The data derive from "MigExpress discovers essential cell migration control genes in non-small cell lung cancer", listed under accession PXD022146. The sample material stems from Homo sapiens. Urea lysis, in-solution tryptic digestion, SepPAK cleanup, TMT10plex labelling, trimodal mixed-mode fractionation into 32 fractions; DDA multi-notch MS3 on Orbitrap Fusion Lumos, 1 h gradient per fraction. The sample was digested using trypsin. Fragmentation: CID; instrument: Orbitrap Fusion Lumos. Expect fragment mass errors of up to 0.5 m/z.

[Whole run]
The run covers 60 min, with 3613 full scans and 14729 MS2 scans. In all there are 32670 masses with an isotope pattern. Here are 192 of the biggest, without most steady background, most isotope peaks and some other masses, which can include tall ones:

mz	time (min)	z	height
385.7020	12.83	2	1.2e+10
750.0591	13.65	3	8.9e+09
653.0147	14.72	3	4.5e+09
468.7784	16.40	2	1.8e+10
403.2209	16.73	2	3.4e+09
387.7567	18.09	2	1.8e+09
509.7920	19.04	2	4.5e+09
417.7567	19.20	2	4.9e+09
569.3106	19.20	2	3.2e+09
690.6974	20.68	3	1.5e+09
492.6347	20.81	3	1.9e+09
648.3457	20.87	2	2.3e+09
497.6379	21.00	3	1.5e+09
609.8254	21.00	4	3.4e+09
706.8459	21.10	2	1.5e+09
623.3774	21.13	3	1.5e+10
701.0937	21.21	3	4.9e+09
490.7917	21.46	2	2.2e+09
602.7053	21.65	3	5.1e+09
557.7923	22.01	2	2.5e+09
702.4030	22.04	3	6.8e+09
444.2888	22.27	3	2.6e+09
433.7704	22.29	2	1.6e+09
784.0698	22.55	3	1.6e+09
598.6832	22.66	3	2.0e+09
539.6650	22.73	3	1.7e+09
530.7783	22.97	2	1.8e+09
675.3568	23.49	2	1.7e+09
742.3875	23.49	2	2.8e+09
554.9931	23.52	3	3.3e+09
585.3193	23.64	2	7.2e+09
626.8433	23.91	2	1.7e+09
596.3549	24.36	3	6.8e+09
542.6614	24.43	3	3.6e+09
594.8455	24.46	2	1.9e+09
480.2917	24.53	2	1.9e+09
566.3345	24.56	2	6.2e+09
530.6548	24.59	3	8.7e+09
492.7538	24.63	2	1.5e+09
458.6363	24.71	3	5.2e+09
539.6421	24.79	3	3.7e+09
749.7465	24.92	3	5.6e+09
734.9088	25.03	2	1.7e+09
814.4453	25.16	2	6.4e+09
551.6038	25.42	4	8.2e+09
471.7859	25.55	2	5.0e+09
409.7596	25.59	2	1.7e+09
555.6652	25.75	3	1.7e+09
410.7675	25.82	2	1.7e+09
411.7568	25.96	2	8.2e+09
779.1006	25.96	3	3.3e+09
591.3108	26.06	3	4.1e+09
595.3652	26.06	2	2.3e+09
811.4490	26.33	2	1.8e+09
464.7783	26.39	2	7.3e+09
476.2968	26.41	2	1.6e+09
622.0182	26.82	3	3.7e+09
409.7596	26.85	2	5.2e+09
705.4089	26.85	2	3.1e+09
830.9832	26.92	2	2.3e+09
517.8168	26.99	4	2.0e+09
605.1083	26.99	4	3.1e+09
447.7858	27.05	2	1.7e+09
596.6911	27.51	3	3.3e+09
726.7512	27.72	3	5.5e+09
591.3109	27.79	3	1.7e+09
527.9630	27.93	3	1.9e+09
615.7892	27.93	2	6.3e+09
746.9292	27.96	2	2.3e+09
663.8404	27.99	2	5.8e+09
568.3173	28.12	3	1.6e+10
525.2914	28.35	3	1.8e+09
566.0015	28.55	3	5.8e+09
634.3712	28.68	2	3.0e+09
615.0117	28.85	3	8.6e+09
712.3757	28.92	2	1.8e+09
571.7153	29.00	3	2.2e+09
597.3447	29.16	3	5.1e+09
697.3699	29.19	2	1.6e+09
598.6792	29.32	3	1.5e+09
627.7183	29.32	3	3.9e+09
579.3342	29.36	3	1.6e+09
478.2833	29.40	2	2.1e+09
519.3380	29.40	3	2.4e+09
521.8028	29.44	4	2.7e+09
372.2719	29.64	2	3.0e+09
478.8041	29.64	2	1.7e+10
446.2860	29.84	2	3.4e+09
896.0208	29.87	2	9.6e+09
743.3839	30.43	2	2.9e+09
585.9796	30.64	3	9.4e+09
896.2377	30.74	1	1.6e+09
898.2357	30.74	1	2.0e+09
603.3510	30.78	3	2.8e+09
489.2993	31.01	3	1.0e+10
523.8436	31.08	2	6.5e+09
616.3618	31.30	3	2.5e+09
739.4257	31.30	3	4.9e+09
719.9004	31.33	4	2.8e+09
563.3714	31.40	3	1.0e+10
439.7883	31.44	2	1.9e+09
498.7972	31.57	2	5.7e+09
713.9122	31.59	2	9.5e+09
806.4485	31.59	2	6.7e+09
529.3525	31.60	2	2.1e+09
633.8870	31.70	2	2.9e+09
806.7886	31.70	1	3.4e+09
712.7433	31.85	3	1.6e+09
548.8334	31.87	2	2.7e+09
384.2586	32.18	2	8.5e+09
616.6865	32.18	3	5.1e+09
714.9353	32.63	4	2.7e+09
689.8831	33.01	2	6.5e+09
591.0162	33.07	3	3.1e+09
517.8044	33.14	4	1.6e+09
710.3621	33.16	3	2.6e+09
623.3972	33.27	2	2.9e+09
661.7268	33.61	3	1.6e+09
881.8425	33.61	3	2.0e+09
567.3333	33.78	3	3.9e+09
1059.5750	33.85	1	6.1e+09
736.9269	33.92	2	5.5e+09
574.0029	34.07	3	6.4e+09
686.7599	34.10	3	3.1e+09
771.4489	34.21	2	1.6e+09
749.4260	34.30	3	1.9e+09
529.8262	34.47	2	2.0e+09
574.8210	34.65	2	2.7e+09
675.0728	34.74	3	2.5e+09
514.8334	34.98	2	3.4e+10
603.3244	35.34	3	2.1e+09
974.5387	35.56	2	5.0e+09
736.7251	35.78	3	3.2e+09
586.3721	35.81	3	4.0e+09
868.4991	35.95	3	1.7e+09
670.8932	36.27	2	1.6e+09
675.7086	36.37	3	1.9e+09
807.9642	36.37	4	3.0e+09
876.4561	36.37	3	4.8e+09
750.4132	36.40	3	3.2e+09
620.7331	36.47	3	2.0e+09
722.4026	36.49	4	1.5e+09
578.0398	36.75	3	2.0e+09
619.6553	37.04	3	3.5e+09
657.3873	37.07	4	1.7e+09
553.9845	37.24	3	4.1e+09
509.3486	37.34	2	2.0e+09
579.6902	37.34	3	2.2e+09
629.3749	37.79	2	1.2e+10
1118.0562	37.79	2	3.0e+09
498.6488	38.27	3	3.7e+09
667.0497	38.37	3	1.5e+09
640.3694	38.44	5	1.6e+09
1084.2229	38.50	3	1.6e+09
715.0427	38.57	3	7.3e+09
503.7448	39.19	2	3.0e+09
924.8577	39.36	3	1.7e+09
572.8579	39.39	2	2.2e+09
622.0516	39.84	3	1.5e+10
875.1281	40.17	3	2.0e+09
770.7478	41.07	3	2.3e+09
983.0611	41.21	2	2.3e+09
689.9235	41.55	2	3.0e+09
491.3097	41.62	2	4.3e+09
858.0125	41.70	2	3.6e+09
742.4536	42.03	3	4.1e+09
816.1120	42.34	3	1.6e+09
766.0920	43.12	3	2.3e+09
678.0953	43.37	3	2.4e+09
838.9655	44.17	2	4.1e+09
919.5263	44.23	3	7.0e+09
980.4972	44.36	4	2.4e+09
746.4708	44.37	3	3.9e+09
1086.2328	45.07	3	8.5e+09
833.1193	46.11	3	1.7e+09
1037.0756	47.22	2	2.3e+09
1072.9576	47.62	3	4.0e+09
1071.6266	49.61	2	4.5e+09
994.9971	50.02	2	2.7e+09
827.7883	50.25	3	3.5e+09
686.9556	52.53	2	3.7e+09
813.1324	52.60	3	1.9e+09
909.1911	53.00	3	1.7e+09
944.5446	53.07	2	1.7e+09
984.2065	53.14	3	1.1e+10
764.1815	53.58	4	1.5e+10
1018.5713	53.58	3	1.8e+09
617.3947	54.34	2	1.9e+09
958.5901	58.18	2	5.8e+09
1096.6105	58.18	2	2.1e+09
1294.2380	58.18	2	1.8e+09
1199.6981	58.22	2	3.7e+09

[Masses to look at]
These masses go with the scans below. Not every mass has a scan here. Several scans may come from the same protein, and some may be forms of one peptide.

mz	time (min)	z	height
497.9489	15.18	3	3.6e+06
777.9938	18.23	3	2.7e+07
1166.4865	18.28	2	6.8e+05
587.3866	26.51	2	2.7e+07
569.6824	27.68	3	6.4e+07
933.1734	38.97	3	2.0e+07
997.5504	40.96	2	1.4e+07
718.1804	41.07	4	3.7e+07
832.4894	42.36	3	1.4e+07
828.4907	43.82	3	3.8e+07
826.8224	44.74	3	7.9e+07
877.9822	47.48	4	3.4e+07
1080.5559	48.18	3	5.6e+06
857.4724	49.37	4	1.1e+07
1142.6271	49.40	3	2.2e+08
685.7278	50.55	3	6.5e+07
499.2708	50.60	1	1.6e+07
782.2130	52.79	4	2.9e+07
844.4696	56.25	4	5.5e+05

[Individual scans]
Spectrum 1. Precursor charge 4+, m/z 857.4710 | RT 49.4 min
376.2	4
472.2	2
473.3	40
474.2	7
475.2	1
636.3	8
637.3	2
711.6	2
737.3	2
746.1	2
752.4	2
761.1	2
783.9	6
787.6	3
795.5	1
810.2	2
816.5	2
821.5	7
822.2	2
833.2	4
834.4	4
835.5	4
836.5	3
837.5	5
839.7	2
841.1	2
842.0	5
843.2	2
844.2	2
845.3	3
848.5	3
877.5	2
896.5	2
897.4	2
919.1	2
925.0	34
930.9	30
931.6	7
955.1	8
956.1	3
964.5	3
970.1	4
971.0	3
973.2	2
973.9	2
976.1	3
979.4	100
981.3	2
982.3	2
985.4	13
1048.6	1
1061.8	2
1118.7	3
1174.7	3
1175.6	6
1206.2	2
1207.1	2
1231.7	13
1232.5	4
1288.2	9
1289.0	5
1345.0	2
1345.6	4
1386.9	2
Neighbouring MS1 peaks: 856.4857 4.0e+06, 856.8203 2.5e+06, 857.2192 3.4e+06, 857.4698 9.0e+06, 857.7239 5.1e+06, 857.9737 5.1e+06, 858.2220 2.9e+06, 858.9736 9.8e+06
Proposed peptide: [TMT6plex]-YFAEALGPLQSFQARPDDLLINTYPK[TMT6plex] at M+1 (favoured, 80%); else another sequence or form (outside chance, 20%)
Peak identities:
| m/z | ion |
|---|---|
| 473.3 | y2 |
| 1231.7 | b20^2+ |
| 1288.2 | b21^2+ |
| 955.1 | b15^2+ |
| 636.3 | y3 |
| 474.2 | y2 isotope |
| 837.5 | y12^2+ |
| 834.4 | y5-17 |
| 376.2 | y1 |
| 1174.7 | y18^2+ |
| 964.5 | y6 |
| 637.3 | y3 isotope |

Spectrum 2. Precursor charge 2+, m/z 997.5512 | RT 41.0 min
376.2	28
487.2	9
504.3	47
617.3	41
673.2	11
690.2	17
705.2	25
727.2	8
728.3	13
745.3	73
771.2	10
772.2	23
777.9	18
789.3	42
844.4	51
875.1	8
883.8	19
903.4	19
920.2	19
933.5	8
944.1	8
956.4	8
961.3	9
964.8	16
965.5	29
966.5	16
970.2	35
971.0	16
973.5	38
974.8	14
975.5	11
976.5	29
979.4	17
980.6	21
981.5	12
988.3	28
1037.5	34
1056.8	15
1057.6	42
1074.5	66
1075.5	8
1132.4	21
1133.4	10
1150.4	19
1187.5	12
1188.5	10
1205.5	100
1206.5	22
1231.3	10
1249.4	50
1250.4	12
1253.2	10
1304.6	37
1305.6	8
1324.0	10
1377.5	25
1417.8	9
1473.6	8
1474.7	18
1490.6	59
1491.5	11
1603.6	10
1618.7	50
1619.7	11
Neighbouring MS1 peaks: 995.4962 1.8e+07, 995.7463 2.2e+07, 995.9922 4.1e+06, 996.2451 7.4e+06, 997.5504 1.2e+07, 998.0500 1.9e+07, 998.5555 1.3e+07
Proposed peptide: NLYEGLVMTEVQIQK[TMT6plex] (secure, 99%)
Peak identities:
| m/z | ion |
|---|---|
| 1205.5 | y8 |
| 745.3 | y4 |
| 1074.5 | y7 |
| 1490.6 | b13 |
| 844.4 | y5 |
| 1249.4 | b11 |
| 1618.7 | b14 |
| 504.3 | y2 |
| 789.3 | b7 |
| 617.3 | y3 |
| 973.5 | y6 |
| 1304.6 | y9 |
| 376.2 | y1 |
| 988.3 | p-18^2+ |
| 1377.5 | b12 |
| 772.2 | b7-17 |
| 1206.5 | y8 isotope |
| 1132.4 | b10-18 |
| 903.4 | b8-17 |
| 1150.4 | b10 |
| 883.8 | y13^2+ |
| 920.2 | b8 |
| 1474.7 | y11 |
| 690.2 | b6 |
| 728.3 | y4-17 |
| 1250.4 | b11 isotope |
| 673.2 | b6-17 |
| 1491.5 | b13 isotope |
| 1619.7 | b14 isotope |
| 771.2 | b7-18 |
| 487.2 | y2-17 |
| 1417.8 | y10 |
| 1473.6 | b13-17 |
| 956.4 | y6-17 |
| 1075.5 | y7 isotope |
| 1305.6 | y9 isotope |

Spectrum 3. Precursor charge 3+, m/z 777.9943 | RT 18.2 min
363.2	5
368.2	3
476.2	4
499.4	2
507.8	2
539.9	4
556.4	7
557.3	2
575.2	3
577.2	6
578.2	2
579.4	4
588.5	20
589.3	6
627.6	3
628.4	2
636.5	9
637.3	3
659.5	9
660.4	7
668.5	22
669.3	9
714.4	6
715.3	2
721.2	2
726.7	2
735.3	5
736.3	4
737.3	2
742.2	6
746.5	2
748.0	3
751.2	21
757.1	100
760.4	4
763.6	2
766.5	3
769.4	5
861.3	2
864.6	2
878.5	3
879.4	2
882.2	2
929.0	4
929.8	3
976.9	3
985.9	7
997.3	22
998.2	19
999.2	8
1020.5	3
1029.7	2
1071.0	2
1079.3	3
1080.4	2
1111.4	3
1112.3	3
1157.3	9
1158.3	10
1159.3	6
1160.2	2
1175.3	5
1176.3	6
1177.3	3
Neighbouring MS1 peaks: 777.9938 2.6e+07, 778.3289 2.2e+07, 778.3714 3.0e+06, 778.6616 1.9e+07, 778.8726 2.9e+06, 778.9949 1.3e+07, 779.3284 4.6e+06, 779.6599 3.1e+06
Proposed peptide: [TMT6plex]-C[Carbamidomethyl]ANC[Carbamidomethyl]FDC[Carbamidomethyl]PGC[Carbamidomethyl]M[Oxidation]HTLSTR (secure, 99%)
Peak identities:
| m/z | ion |
|---|---|
| 997.3 | b6 |
| 668.5 | y11^2+ |
| 588.5 | y10^2+ |
| 659.5 | y11-18^2+ or y11-17^2+ |
| 1157.3 | b7 |
| 577.2 | y5 |
| 714.4 | y6 |
| 735.3 | b4 |
| 1175.3 | y10 |
| 363.2 | y3 |
| 476.2 | y4 |
| 929.0 | b13^2+ |
| 539.9 | y9^2+ |
| 575.2 | b3 |
| 1079.3 | b16^2+ |
| 878.5 | b12^2+ |
| 882.2 | b5 |
| 578.2 | y5 isotope |
| 861.3 | y7 |
| 715.3 | y6 isotope |

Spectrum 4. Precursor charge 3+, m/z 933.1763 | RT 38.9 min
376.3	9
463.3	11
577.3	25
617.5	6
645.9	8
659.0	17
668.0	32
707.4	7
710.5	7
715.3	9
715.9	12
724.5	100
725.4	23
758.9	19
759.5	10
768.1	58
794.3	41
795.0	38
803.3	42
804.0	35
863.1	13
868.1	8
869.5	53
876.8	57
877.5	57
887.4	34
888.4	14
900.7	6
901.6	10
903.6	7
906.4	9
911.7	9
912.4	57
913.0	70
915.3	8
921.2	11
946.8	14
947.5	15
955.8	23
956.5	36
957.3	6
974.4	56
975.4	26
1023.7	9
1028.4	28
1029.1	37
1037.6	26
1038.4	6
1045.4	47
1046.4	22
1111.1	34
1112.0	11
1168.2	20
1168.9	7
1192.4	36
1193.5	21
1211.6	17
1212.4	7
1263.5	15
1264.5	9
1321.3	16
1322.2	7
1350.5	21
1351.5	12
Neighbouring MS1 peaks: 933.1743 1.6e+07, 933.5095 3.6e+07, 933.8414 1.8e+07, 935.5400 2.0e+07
Proposed peptide: [TMT6plex]-K[TMT6plex]GEQTSSGTLSAFASYFNSK[TMT6plex] (secure, 99%)
Peak identities:
| m/z | ion |
|---|---|
| 724.5 | y4 or b10^2+ |
| 768.1 | b11^2+ |
| 912.4 | b14^2+ |
| 876.8 | b13^2+ |
| 974.4 | y6 |
| 1045.4 | y7 |
| 803.3 | b12^2+ |
| 1192.4 | y8 |
| 1111.1 | b17^2+ |
| 887.4 | y5 |
| 668.0 | b9^2+ |
| 1037.6 | b16^2+ |
| 975.4 | y6 isotope |
| 577.3 | y3 |
| 955.8 | b15^2+ |
| 1046.4 | y7 isotope |
| 1350.5 | y10 |
| 1193.5 | y8 isotope |
| 1168.2 | b18^2+ |
| 758.9 | b11-18^2+ |
| 1211.6 | b19^2+ |
| 1263.5 | y9 |
| 888.4 | y5 isotope |
| 1351.5 | y10 isotope |
| 463.3 | y2 |
| 901.6 | b4 |
| 376.3 | y1 |
| 1264.5 | y9 isotope |
| 868.1 | b13-18^2+ |
| 903.6 | b14-18^2+ |
| 707.4 | y4-17 |
| 617.5 | b8^2+ |

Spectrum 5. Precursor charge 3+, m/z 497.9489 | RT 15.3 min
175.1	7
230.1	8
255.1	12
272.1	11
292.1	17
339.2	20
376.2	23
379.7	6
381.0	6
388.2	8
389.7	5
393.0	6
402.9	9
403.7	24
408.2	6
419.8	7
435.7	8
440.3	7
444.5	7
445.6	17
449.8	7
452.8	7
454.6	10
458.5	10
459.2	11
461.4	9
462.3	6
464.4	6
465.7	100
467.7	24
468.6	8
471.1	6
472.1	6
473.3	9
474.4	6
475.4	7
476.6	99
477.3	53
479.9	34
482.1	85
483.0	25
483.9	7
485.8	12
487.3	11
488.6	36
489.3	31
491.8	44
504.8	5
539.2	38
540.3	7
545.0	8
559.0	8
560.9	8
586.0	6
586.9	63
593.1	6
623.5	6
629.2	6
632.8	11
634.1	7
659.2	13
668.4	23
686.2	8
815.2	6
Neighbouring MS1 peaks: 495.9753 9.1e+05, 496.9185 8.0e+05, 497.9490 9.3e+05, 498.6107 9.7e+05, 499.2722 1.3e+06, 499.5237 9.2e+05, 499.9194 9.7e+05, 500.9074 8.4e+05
Proposed peptide: unidentified

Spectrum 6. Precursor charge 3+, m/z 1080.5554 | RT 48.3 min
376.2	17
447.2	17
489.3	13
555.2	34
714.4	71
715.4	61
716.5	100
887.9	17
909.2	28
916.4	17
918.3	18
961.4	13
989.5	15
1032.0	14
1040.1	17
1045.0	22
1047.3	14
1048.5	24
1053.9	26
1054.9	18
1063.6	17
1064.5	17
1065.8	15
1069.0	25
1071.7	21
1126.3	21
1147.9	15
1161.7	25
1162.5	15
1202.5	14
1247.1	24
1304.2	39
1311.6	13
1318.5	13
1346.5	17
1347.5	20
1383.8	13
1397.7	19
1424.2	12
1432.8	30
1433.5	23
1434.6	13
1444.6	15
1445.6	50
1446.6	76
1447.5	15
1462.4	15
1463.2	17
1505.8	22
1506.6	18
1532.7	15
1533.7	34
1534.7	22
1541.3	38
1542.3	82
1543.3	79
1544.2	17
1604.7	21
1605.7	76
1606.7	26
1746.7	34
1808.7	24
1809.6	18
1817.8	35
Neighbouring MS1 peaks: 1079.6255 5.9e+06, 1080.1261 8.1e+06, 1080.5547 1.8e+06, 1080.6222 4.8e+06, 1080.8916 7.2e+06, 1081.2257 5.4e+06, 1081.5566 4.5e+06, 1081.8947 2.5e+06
Proposed peptide: [TMT6plex]-SGPFGQIFRPDN[Ammonia-loss]FVFGQSGAGNNWAK[TMT6plex] (favoured, 70%); else another sequence or form (outside chance, 30%)
Peak identities:
| m/z | ion |
|---|---|
| 716.5 | b11^2+ |
| 1304.2 | b23^2+ |
| 1432.8 | b25^2+ |
| 1053.9 | b17^2+ |
| 1161.7 | b20^2+ |
| 1247.1 | b22^2+ |
| 1045.0 | b17-18^2+ |
| 1126.3 | b19^2+ |
| 1397.7 | b24^2+ |
| 887.9 | b14^2+ |
| 916.4 | b7 |
| 1063.6 | b8 |
| 376.2 | y1 |
| 447.2 | y2 |
| 1462.4 | y25^2+ |
| 989.5 | y7 |
| 961.4 | b15^2+ |
| 1318.5 | y11 |
| 1311.6 | y22^2+ |

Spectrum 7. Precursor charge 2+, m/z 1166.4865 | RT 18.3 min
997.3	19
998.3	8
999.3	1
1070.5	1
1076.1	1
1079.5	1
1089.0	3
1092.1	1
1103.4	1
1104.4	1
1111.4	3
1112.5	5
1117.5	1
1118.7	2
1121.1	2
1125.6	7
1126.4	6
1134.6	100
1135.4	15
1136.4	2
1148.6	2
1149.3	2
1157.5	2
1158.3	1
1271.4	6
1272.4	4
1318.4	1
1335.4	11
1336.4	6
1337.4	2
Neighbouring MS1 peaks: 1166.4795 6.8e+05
Proposed peptide: [TMT6plex]-C[Carbamidomethyl]ANC[Carbamidomethyl]FDC[Carbamidomethyl]PGC[Carbamidomethyl]M[Oxidation]HTLSTR (uncertain, 60%); else another sequence or form (uncertain, 40%)
Peak identities:
| m/z | ion |
|---|---|
| 997.3 | b6 |
| 1335.4 | y11 |
| 998.3 | b6 isotope |
| 1336.4 | y11 isotope |

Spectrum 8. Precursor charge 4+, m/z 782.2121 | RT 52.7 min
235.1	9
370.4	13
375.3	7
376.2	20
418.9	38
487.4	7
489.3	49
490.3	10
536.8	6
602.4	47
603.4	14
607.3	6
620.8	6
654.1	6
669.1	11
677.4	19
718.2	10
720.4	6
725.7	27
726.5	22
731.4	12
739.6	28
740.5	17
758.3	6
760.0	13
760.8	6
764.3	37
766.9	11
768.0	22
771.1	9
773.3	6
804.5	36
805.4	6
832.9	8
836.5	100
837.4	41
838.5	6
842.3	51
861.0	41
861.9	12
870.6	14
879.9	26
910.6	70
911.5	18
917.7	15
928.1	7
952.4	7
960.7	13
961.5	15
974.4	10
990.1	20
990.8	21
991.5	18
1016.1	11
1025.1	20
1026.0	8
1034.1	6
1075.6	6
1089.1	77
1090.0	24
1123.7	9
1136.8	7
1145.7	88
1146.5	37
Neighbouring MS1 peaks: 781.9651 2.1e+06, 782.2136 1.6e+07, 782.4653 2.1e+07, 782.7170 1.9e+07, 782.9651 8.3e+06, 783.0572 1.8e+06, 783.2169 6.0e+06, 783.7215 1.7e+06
Proposed peptide: [TMT6plex]-DSLSVNEFK[TMT6plex]ELVTQQLPHLLK[TMT6plex] (secure, 99%)
Peak identities:
| m/z | ion |
|---|---|
| 836.5 | y5 |
| 1145.7 | b16^2+ |
| 1089.1 | b15^2+ |
| 910.6 | b12^2+ |
| 842.3 | b18^3+ |
| 489.3 | y2 |
| 602.4 | y3 |
| 861.0 | b11^2+ |
| 837.4 | y5 isotope |
| 418.9 | y5^2+ |
| 804.5 | b10^2+ |
| 739.6 | y4 |
| 879.9 | b19^3+ |
| 376.2 | y1 |
| 1025.1 | b14^2+ |
| 740.5 | y4 isotope |
| 961.5 | b13^2+ |
| 917.7 | b20^3+ |
| 603.4 | y3 isotope |
| 370.4 | y4^2+ |
| 760.0 | y11^2+ |
| 731.4 | b5 |
| 1016.1 | b14-18^2+ |
| 669.1 | y13^3+ |
| 718.2 | y14^3+ |
| 974.4 | b7 |
| 490.3 | y2 isotope |
| 1136.8 | b16-18^2+ |

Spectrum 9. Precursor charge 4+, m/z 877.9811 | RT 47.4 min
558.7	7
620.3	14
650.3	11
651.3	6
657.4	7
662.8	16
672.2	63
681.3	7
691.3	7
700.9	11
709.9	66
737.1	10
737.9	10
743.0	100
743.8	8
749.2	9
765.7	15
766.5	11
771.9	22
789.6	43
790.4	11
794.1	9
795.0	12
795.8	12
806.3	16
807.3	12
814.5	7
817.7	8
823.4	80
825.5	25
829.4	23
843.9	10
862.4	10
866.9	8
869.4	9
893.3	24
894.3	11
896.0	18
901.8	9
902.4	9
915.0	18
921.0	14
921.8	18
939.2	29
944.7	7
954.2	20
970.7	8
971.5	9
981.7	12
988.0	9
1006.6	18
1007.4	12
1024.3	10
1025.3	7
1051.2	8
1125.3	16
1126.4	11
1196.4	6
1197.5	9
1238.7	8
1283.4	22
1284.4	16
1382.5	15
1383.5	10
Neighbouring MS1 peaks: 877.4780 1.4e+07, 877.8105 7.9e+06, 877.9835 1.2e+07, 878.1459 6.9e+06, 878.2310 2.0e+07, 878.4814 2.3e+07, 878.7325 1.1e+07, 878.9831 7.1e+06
Proposed peptide: [TMT6plex]-TLK[TMT6plex]LTTPTYGDLNHLVSATMSGVTTC[Carbamidomethyl]LR (secure, 99%)
Peak identities:
| m/z | ion |
|---|---|
| 743.0 | b16^3+ |
| 709.9 | b15^3+ |
| 672.2 | b14^3+ |
| 939.2 | b13^2+ |
| 825.5 | b11^2+ |
| 893.3 | y8 |
| 1283.4 | y12 |
| 806.3 | y7 |
| 1125.3 | y10 |
| 1284.4 | y12 isotope |
| 1382.5 | y13 |
| 894.3 | y8 isotope |
| 1126.4 | y10 isotope |
| 650.3 | y5 |
| 1024.3 | y9 |
| 1383.5 | y13 isotope |
| 988.0 | y18^2+ |
| 749.2 | y6 |
| 1025.3 | y9 isotope |
| 558.7 | b6^2+ |
| 1196.4 | y11 |

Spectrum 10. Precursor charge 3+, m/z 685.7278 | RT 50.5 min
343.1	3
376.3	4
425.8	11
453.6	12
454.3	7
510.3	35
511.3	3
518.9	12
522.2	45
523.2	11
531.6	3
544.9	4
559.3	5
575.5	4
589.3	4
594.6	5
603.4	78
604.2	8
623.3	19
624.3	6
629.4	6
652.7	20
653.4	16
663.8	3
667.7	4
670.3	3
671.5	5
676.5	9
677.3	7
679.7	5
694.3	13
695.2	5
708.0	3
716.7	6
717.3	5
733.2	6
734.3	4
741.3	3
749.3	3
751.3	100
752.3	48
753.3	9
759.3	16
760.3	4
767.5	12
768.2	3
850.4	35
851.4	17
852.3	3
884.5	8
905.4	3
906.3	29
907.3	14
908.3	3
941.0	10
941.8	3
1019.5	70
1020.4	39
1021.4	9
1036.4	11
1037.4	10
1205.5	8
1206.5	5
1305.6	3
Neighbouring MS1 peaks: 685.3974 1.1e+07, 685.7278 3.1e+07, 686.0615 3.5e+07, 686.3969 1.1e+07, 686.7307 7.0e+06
Proposed peptide: [TMT6plex]-LTDSLFLWVGATPHLR (secure, 99%)
Peak identities:
| m/z | ion |
|---|---|
| 751.3 | y7 |
| 603.4 | b8^2+ |
| 1019.5 | b7 |
| 752.3 | y7 isotope |
| 522.2 | y4 |
| 1020.4 | b7 isotope |
| 510.3 | b7^2+ or y9-17^2+ |
| 850.4 | y8 |
| 906.3 | b6 |
| 652.7 | b9^2+ |
| 623.3 | y5 |
| 851.4 | y8 isotope |
| 759.3 | b5 |
| 907.3 | b6 isotope |
| 694.3 | y6 |
| 453.6 | b6^2+ |
| 767.5 | b12^2+ |
| 518.9 | y9^2+ |
| 1036.4 | y9 |
| 523.2 | y4 isotope |
| 425.8 | y8^2+ |
| 941.0 | b15^2+ |
| 1205.5 | b8 |
| 884.5 | b14^2+ |
| 677.3 | y6-17 |
| 624.3 | y5 isotope |
| 733.2 | y7-18 |
| 1206.5 | b8 isotope |
| 559.3 | b3 |
| 695.2 | y6 isotope |
| 760.3 | b5 isotope |
| 376.3 | y7^2+ |
| 575.5 | y10^2+ |
| 343.1 | b1 |
| 741.3 | b5-18 |

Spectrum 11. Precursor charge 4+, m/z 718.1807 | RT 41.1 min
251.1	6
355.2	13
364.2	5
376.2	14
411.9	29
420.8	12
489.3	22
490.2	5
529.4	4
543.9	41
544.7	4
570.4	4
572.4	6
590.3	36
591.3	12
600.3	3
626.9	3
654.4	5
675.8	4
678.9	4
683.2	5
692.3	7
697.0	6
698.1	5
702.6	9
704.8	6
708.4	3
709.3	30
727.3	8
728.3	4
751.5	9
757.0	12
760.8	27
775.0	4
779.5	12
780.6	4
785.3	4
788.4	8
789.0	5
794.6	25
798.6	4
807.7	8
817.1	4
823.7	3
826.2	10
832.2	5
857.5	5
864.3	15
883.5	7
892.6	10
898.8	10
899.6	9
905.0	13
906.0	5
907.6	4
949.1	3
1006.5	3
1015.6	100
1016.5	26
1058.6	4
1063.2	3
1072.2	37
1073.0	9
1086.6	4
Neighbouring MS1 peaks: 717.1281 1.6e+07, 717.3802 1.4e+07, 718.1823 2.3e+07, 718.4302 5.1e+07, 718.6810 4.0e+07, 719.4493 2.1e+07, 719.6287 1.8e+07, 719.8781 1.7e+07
Proposed peptide: [TMT6plex]-AVESLK[TMT6plex]PSIETLSTDLHTIK[TMT6plex] (secure, 99%)
Peak identities:
| m/z | ion |
|---|---|
| 1015.6 | b15^2+ |
| 543.9 | b6^2+ |
| 1072.2 | b16^2+ |
| 590.3 | y3 |
| 760.8 | b17^3+ |
| 794.6 | b18^3+ |
| 489.3 | y2 |
| 864.3 | b12^2+ |
| 376.2 | y1 |
| 591.3 | y3 isotope |
| 420.8 | y5^2+ |
| 757.0 | b10^2+ |
| 892.6 | y14^2+ |
| 898.8 | b13-18^2+ |
| 807.7 | b11^2+ |
| 727.3 | y4 |
| 490.2 | y2 isotope |
| 529.4 | b3 |
| 1086.6 | b6 |
| 907.6 | b13^2+ |
| 728.3 | y4 isotope |

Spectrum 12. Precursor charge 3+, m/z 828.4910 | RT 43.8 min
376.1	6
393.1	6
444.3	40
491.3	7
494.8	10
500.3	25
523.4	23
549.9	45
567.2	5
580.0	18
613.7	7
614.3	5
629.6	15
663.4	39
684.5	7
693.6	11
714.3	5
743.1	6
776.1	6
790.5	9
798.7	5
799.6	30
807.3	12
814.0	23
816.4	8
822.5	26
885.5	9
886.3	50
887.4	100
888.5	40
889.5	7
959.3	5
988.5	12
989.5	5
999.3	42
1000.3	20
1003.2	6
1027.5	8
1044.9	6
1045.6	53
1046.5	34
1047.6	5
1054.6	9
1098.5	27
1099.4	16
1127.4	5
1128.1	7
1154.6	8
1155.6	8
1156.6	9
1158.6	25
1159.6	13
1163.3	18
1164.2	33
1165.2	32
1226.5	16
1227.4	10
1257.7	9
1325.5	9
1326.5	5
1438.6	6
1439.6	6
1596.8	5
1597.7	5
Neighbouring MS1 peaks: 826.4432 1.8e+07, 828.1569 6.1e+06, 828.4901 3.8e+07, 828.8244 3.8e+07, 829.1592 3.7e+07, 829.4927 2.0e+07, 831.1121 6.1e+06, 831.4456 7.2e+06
Proposed peptide: [TMT6plex]-YSSFGDLVQVLGTPGK[TMT6plex]K[TMT6plex] (secure, 99%)
Peak identities:
| m/z | ion |
|---|---|
| 887.4 | y4 |
| 1045.6 | y6 |
| 886.3 | b6 |
| 549.9 | b8^2+ |
| 999.3 | b7 |
| 888.5 | y4 isotope |
| 444.3 | y4^2+ |
| 663.4 | b10^2+ |
| 1046.5 | y6 isotope |
| 799.6 | y11^2+ |
| 1098.5 | b8 |
| 822.5 | p-18^3+ |
| 500.3 | b7^2+ |
| 1158.6 | y7 |
| 523.4 | y6^2+ |
| 1000.3 | b7 isotope |
| 580.0 | y7^2+ |
| 1099.4 | b8 isotope |
| 1226.5 | b9 |
| 629.6 | y8^2+ |
| 1159.6 | y7 isotope |
| 988.5 | y5 |
| 693.6 | y9^2+ |
| 1227.4 | b9 isotope |
| 494.8 | y5^2+ |
| 790.5 | y3 or y11-18^2+ |
| 1054.6 | b16^2+ |
| 1325.5 | b10 |
| 1257.7 | y8 |
| 885.5 | y13^2+ |
| 1027.5 | y6-18 |
| 613.7 | b9^2+ |
| 684.5 | y9-18^2+ |
| 376.1 | y1 |
| 1439.6 | b11 isotope |
| 743.1 | y10^2+ |
| 1438.6 | b11 |
| 393.1 | b1 |
| 1596.8 | b13 |
| 567.2 | b3 |
| 714.3 | b4 |
| 1326.5 | b10 isotope |
| 1597.7 | b13 isotope |
| 798.7 | b13^2+ |
| 989.5 | y5 isotope |

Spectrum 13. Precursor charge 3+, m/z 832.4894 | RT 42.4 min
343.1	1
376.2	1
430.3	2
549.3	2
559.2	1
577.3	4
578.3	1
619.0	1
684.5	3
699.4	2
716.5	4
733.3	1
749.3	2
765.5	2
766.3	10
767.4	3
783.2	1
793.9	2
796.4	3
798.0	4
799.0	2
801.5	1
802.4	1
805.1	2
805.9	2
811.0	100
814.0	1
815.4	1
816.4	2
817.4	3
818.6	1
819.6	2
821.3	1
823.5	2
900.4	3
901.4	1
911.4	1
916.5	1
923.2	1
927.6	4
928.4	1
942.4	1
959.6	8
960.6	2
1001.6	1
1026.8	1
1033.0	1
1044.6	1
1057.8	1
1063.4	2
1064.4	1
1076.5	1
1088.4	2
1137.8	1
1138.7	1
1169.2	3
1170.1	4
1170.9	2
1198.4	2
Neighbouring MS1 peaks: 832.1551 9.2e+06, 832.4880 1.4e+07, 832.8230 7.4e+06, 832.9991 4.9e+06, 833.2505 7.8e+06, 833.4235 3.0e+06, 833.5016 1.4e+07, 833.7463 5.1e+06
Proposed peptide: [TMT6plex]-ISFPPEYPFK[TMT6plex]PPM[Oxidation]IK[TMT6plex] at M+1 (favoured, 75%); else [TMT6plex]-ISFPPEYP[Oxidation]FK[TMT6plex]PPMIK[TMT6plex] at M+1 (outside chance, 10%); else another sequence or form (outside chance, 15%)
The peaks do not settle the modification site.
Peak identities (top candidate):
| m/z | ion |
|---|---|
| 959.6 | y12^2+ |
| 716.5 | y8^2+ |
| 577.3 | b3 |
| 798.0 | y9^2+ |
| 900.4 | b6 |
| 1063.4 | b7 |
| 901.4 | b6 isotope |
| 1064.4 | b7 isotope |
| 578.3 | b3 isotope |

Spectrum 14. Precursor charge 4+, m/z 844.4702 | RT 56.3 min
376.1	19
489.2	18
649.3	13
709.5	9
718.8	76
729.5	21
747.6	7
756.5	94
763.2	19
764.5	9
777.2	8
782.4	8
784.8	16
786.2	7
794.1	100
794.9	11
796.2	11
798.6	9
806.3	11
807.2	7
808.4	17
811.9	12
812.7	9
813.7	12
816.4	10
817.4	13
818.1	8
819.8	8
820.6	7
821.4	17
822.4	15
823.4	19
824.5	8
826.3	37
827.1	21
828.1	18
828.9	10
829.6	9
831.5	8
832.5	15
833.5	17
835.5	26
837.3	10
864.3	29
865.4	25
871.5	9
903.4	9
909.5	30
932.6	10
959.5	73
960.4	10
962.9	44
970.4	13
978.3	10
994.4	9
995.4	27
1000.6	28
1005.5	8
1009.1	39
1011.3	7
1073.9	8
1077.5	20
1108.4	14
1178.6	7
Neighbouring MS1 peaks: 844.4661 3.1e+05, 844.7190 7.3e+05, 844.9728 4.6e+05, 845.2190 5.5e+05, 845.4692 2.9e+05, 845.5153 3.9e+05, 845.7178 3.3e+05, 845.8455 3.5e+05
Proposed peptide: [TMT6plex]-IGYLGAMLLLDERQDVHLLMTNC[Carbamidomethyl]IK[TMT6plex] (secure, 99%)
Peak identities:
| m/z | ion |
|---|---|
| 794.1 | b19^3+ |
| 756.5 | b18^3+ |
| 718.8 | b17^3+ |
| 959.5 | b15^2+ |
| 962.9 | b23^3+ |
| 1009.1 | b16^2+ |
| 909.5 | b22^3+ |
| 864.3 | y5 |
| 995.4 | y6 |
| 729.5 | y10^2+ |
| 1077.5 | b17^2+ |
| 763.2 | y4 |
| 376.1 | y1 |
| 489.2 | y2 |
| 1108.4 | y7 |
| 649.3 | y3 |

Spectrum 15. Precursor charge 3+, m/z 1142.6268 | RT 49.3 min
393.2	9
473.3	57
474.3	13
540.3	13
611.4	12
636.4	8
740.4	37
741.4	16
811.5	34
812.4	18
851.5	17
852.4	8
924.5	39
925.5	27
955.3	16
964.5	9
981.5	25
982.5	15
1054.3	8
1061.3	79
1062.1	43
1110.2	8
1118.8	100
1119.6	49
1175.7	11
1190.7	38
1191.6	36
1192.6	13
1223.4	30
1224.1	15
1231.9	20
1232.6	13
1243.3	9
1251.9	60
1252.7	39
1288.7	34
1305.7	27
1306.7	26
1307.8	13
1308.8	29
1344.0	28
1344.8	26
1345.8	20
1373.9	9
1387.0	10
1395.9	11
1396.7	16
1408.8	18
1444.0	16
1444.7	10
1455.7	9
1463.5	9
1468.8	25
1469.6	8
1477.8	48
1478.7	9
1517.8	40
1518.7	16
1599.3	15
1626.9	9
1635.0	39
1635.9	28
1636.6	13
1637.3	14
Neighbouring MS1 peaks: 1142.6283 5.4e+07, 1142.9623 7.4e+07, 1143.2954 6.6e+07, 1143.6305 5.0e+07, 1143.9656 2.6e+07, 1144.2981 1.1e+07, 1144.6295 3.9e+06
Proposed peptide: [TMT6plex]-YFAEALGPLQSFQARPDDLLINTYPK[TMT6plex] (secure, 99%)
Peak identities:
| m/z | ion |
|---|---|
| 1118.8 | b18^2+ |
| 1061.3 | b17^2+ |
| 1251.9 | y20^2+ |
| 473.3 | y2 |
| 1517.8 | y11 |
| 924.5 | b6 |
| 1190.7 | y8 |
| 740.4 | b4 |
| 811.5 | b5 |
| 1223.4 | y19^2+ |
| 1344.0 | y22^2+ |
| 925.5 | b6 isotope |
| 1305.7 | y9 |
| 1306.7 | y9 isotope |
| 981.5 | b7 |
| 1231.9 | b20^2+ |
| 812.4 | b5 isotope |
| 851.5 | y5 |
| 955.3 | b15^2+ |
| 1444.0 | y24^2+ |
| 741.4 | b4 isotope |
| 1518.7 | y11 isotope |
| 982.5 | b7 isotope |
| 474.3 | y2 isotope |
| 540.3 | b2 |
| 611.4 | b3 |
| 1395.9 | b23^2+ |
| 1387.0 | b23-18^2+ |
| 964.5 | y6 |
| 393.2 | b1 |
| 852.4 | y5 isotope |
| 636.4 | y3 |
| 1054.3 | y16^2+ |

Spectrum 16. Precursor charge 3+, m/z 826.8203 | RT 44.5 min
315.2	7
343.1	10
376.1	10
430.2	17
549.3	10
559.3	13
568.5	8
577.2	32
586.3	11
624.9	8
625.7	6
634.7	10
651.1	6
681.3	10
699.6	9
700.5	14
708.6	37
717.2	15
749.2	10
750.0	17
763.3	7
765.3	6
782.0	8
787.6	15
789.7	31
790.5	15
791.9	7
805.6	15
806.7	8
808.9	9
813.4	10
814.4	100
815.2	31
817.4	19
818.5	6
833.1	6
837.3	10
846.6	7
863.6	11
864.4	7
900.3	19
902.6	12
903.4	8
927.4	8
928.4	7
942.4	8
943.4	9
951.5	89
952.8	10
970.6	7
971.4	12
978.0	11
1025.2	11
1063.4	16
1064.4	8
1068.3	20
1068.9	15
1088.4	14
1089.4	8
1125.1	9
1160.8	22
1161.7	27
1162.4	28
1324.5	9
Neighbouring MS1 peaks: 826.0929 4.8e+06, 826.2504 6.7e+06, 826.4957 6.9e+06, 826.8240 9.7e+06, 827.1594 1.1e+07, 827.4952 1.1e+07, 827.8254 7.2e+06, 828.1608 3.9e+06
Proposed peptide: [TMT6plex]-ISFPPEYPFK[TMT6plex]PPMIK[TMT6plex] (secure, 99%)
Peak identities:
| m/z | ion |
|---|---|
| 814.4 | y5 |
| 951.5 | y12^2+ |
| 708.6 | y8^2+ |
| 577.2 | b3 |
| 815.2 | y5 isotope |
| 789.7 | y9^2+ |
| 900.3 | b6 |
| 430.2 | b2 |
| 1063.4 | b7 |
| 1068.9 | y14^2+ |
| 717.2 | y4 |
| 559.3 | b3-18 |
| 1025.2 | y13^2+ |
| 586.3 | y6^2+ |
| 376.1 | y1 |
| 634.7 | y12^3+ |
| 343.1 | b1 |
| 549.3 | a3 |
| 942.4 | y12-18^2+ |
| 1064.4 | b7 isotope |
| 315.2 | a1 |
| 833.1 | b10^2+ |

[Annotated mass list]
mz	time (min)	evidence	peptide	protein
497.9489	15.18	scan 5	no label	-
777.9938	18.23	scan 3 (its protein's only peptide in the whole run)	[TMT6plex]-C[Carbamidomethyl]ANC[Carbamidomethyl]FDC[Carbamidomethyl]PGC[Carbamidomethyl]M[Oxidation]HTLSTR	DCTN4 (rests on one peptide)
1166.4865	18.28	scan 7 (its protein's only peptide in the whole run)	[TMT6plex]-C[Carbamidomethyl]ANC[Carbamidomethyl]FDC[Carbamidomethyl]PGC[Carbamidomethyl]M[Oxidation]HTLSTR (uncertain)	DCTN4, if the peptide is right (rests on one peptide)
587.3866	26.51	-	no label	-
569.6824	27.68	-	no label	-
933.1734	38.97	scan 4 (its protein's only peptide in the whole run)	[TMT6plex]-K[TMT6plex]GEQTSSGTLSAFASYFNSK[TMT6plex]	DAB2 (rests on one peptide)
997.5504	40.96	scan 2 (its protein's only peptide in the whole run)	NLYEGLVMTEVQIQK[TMT6plex]	GRPEL1 (rests on one peptide)
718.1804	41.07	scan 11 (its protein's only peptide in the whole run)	[TMT6plex]-AVESLK[TMT6plex]PSIETLSTDLHTIK[TMT6plex]	ASAP2 (rests on one peptide)
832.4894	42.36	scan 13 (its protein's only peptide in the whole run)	[TMT6plex]-ISFPPEYPFK[TMT6plex]PPM[Oxidation]IK[TMT6plex] at M+1 (site uncertain)	UBE2L6 (rests on one peptide)
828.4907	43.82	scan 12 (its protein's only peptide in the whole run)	[TMT6plex]-YSSFGDLVQVLGTPGK[TMT6plex]K[TMT6plex]	NHLRC3 (rests on one peptide)
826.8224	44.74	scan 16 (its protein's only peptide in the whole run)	[TMT6plex]-ISFPPEYPFK[TMT6plex]PPMIK[TMT6plex]	UBE2L6 (rests on one peptide)
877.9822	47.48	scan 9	[TMT6plex]-TLK[TMT6plex]LTTPTYGDLNHLVSATMSGVTTC[Carbamidomethyl]LR	TUBB4B (or a close relative)
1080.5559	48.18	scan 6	[TMT6plex]-SGPFGQIFRPDN[Ammonia-loss]FVFGQSGAGNNWAK[TMT6plex] (uncertain)	TUBB4B (or a close relative), if the peptide is right
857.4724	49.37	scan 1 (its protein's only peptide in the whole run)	[TMT6plex]-YFAEALGPLQSFQARPDDLLINTYPK[TMT6plex] at M+1 (uncertain)	SULT1A3, if the peptide is right (rests on one peptide)
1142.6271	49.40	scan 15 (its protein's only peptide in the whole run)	[TMT6plex]-YFAEALGPLQSFQARPDDLLINTYPK[TMT6plex]	SULT1A3 (rests on one peptide)
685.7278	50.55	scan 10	[TMT6plex]-LTDSLFLWVGATPHLR	PSMG4
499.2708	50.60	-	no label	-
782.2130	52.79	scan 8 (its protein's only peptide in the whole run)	[TMT6plex]-DSLSVNEFK[TMT6plex]ELVTQQLPHLLK[TMT6plex]	S100A13 (rests on one peptide)
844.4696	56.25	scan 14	[TMT6plex]-IGYLGAMLLLDERQDVHLLMTNC[Carbamidomethyl]IK[TMT6plex]	AP1G1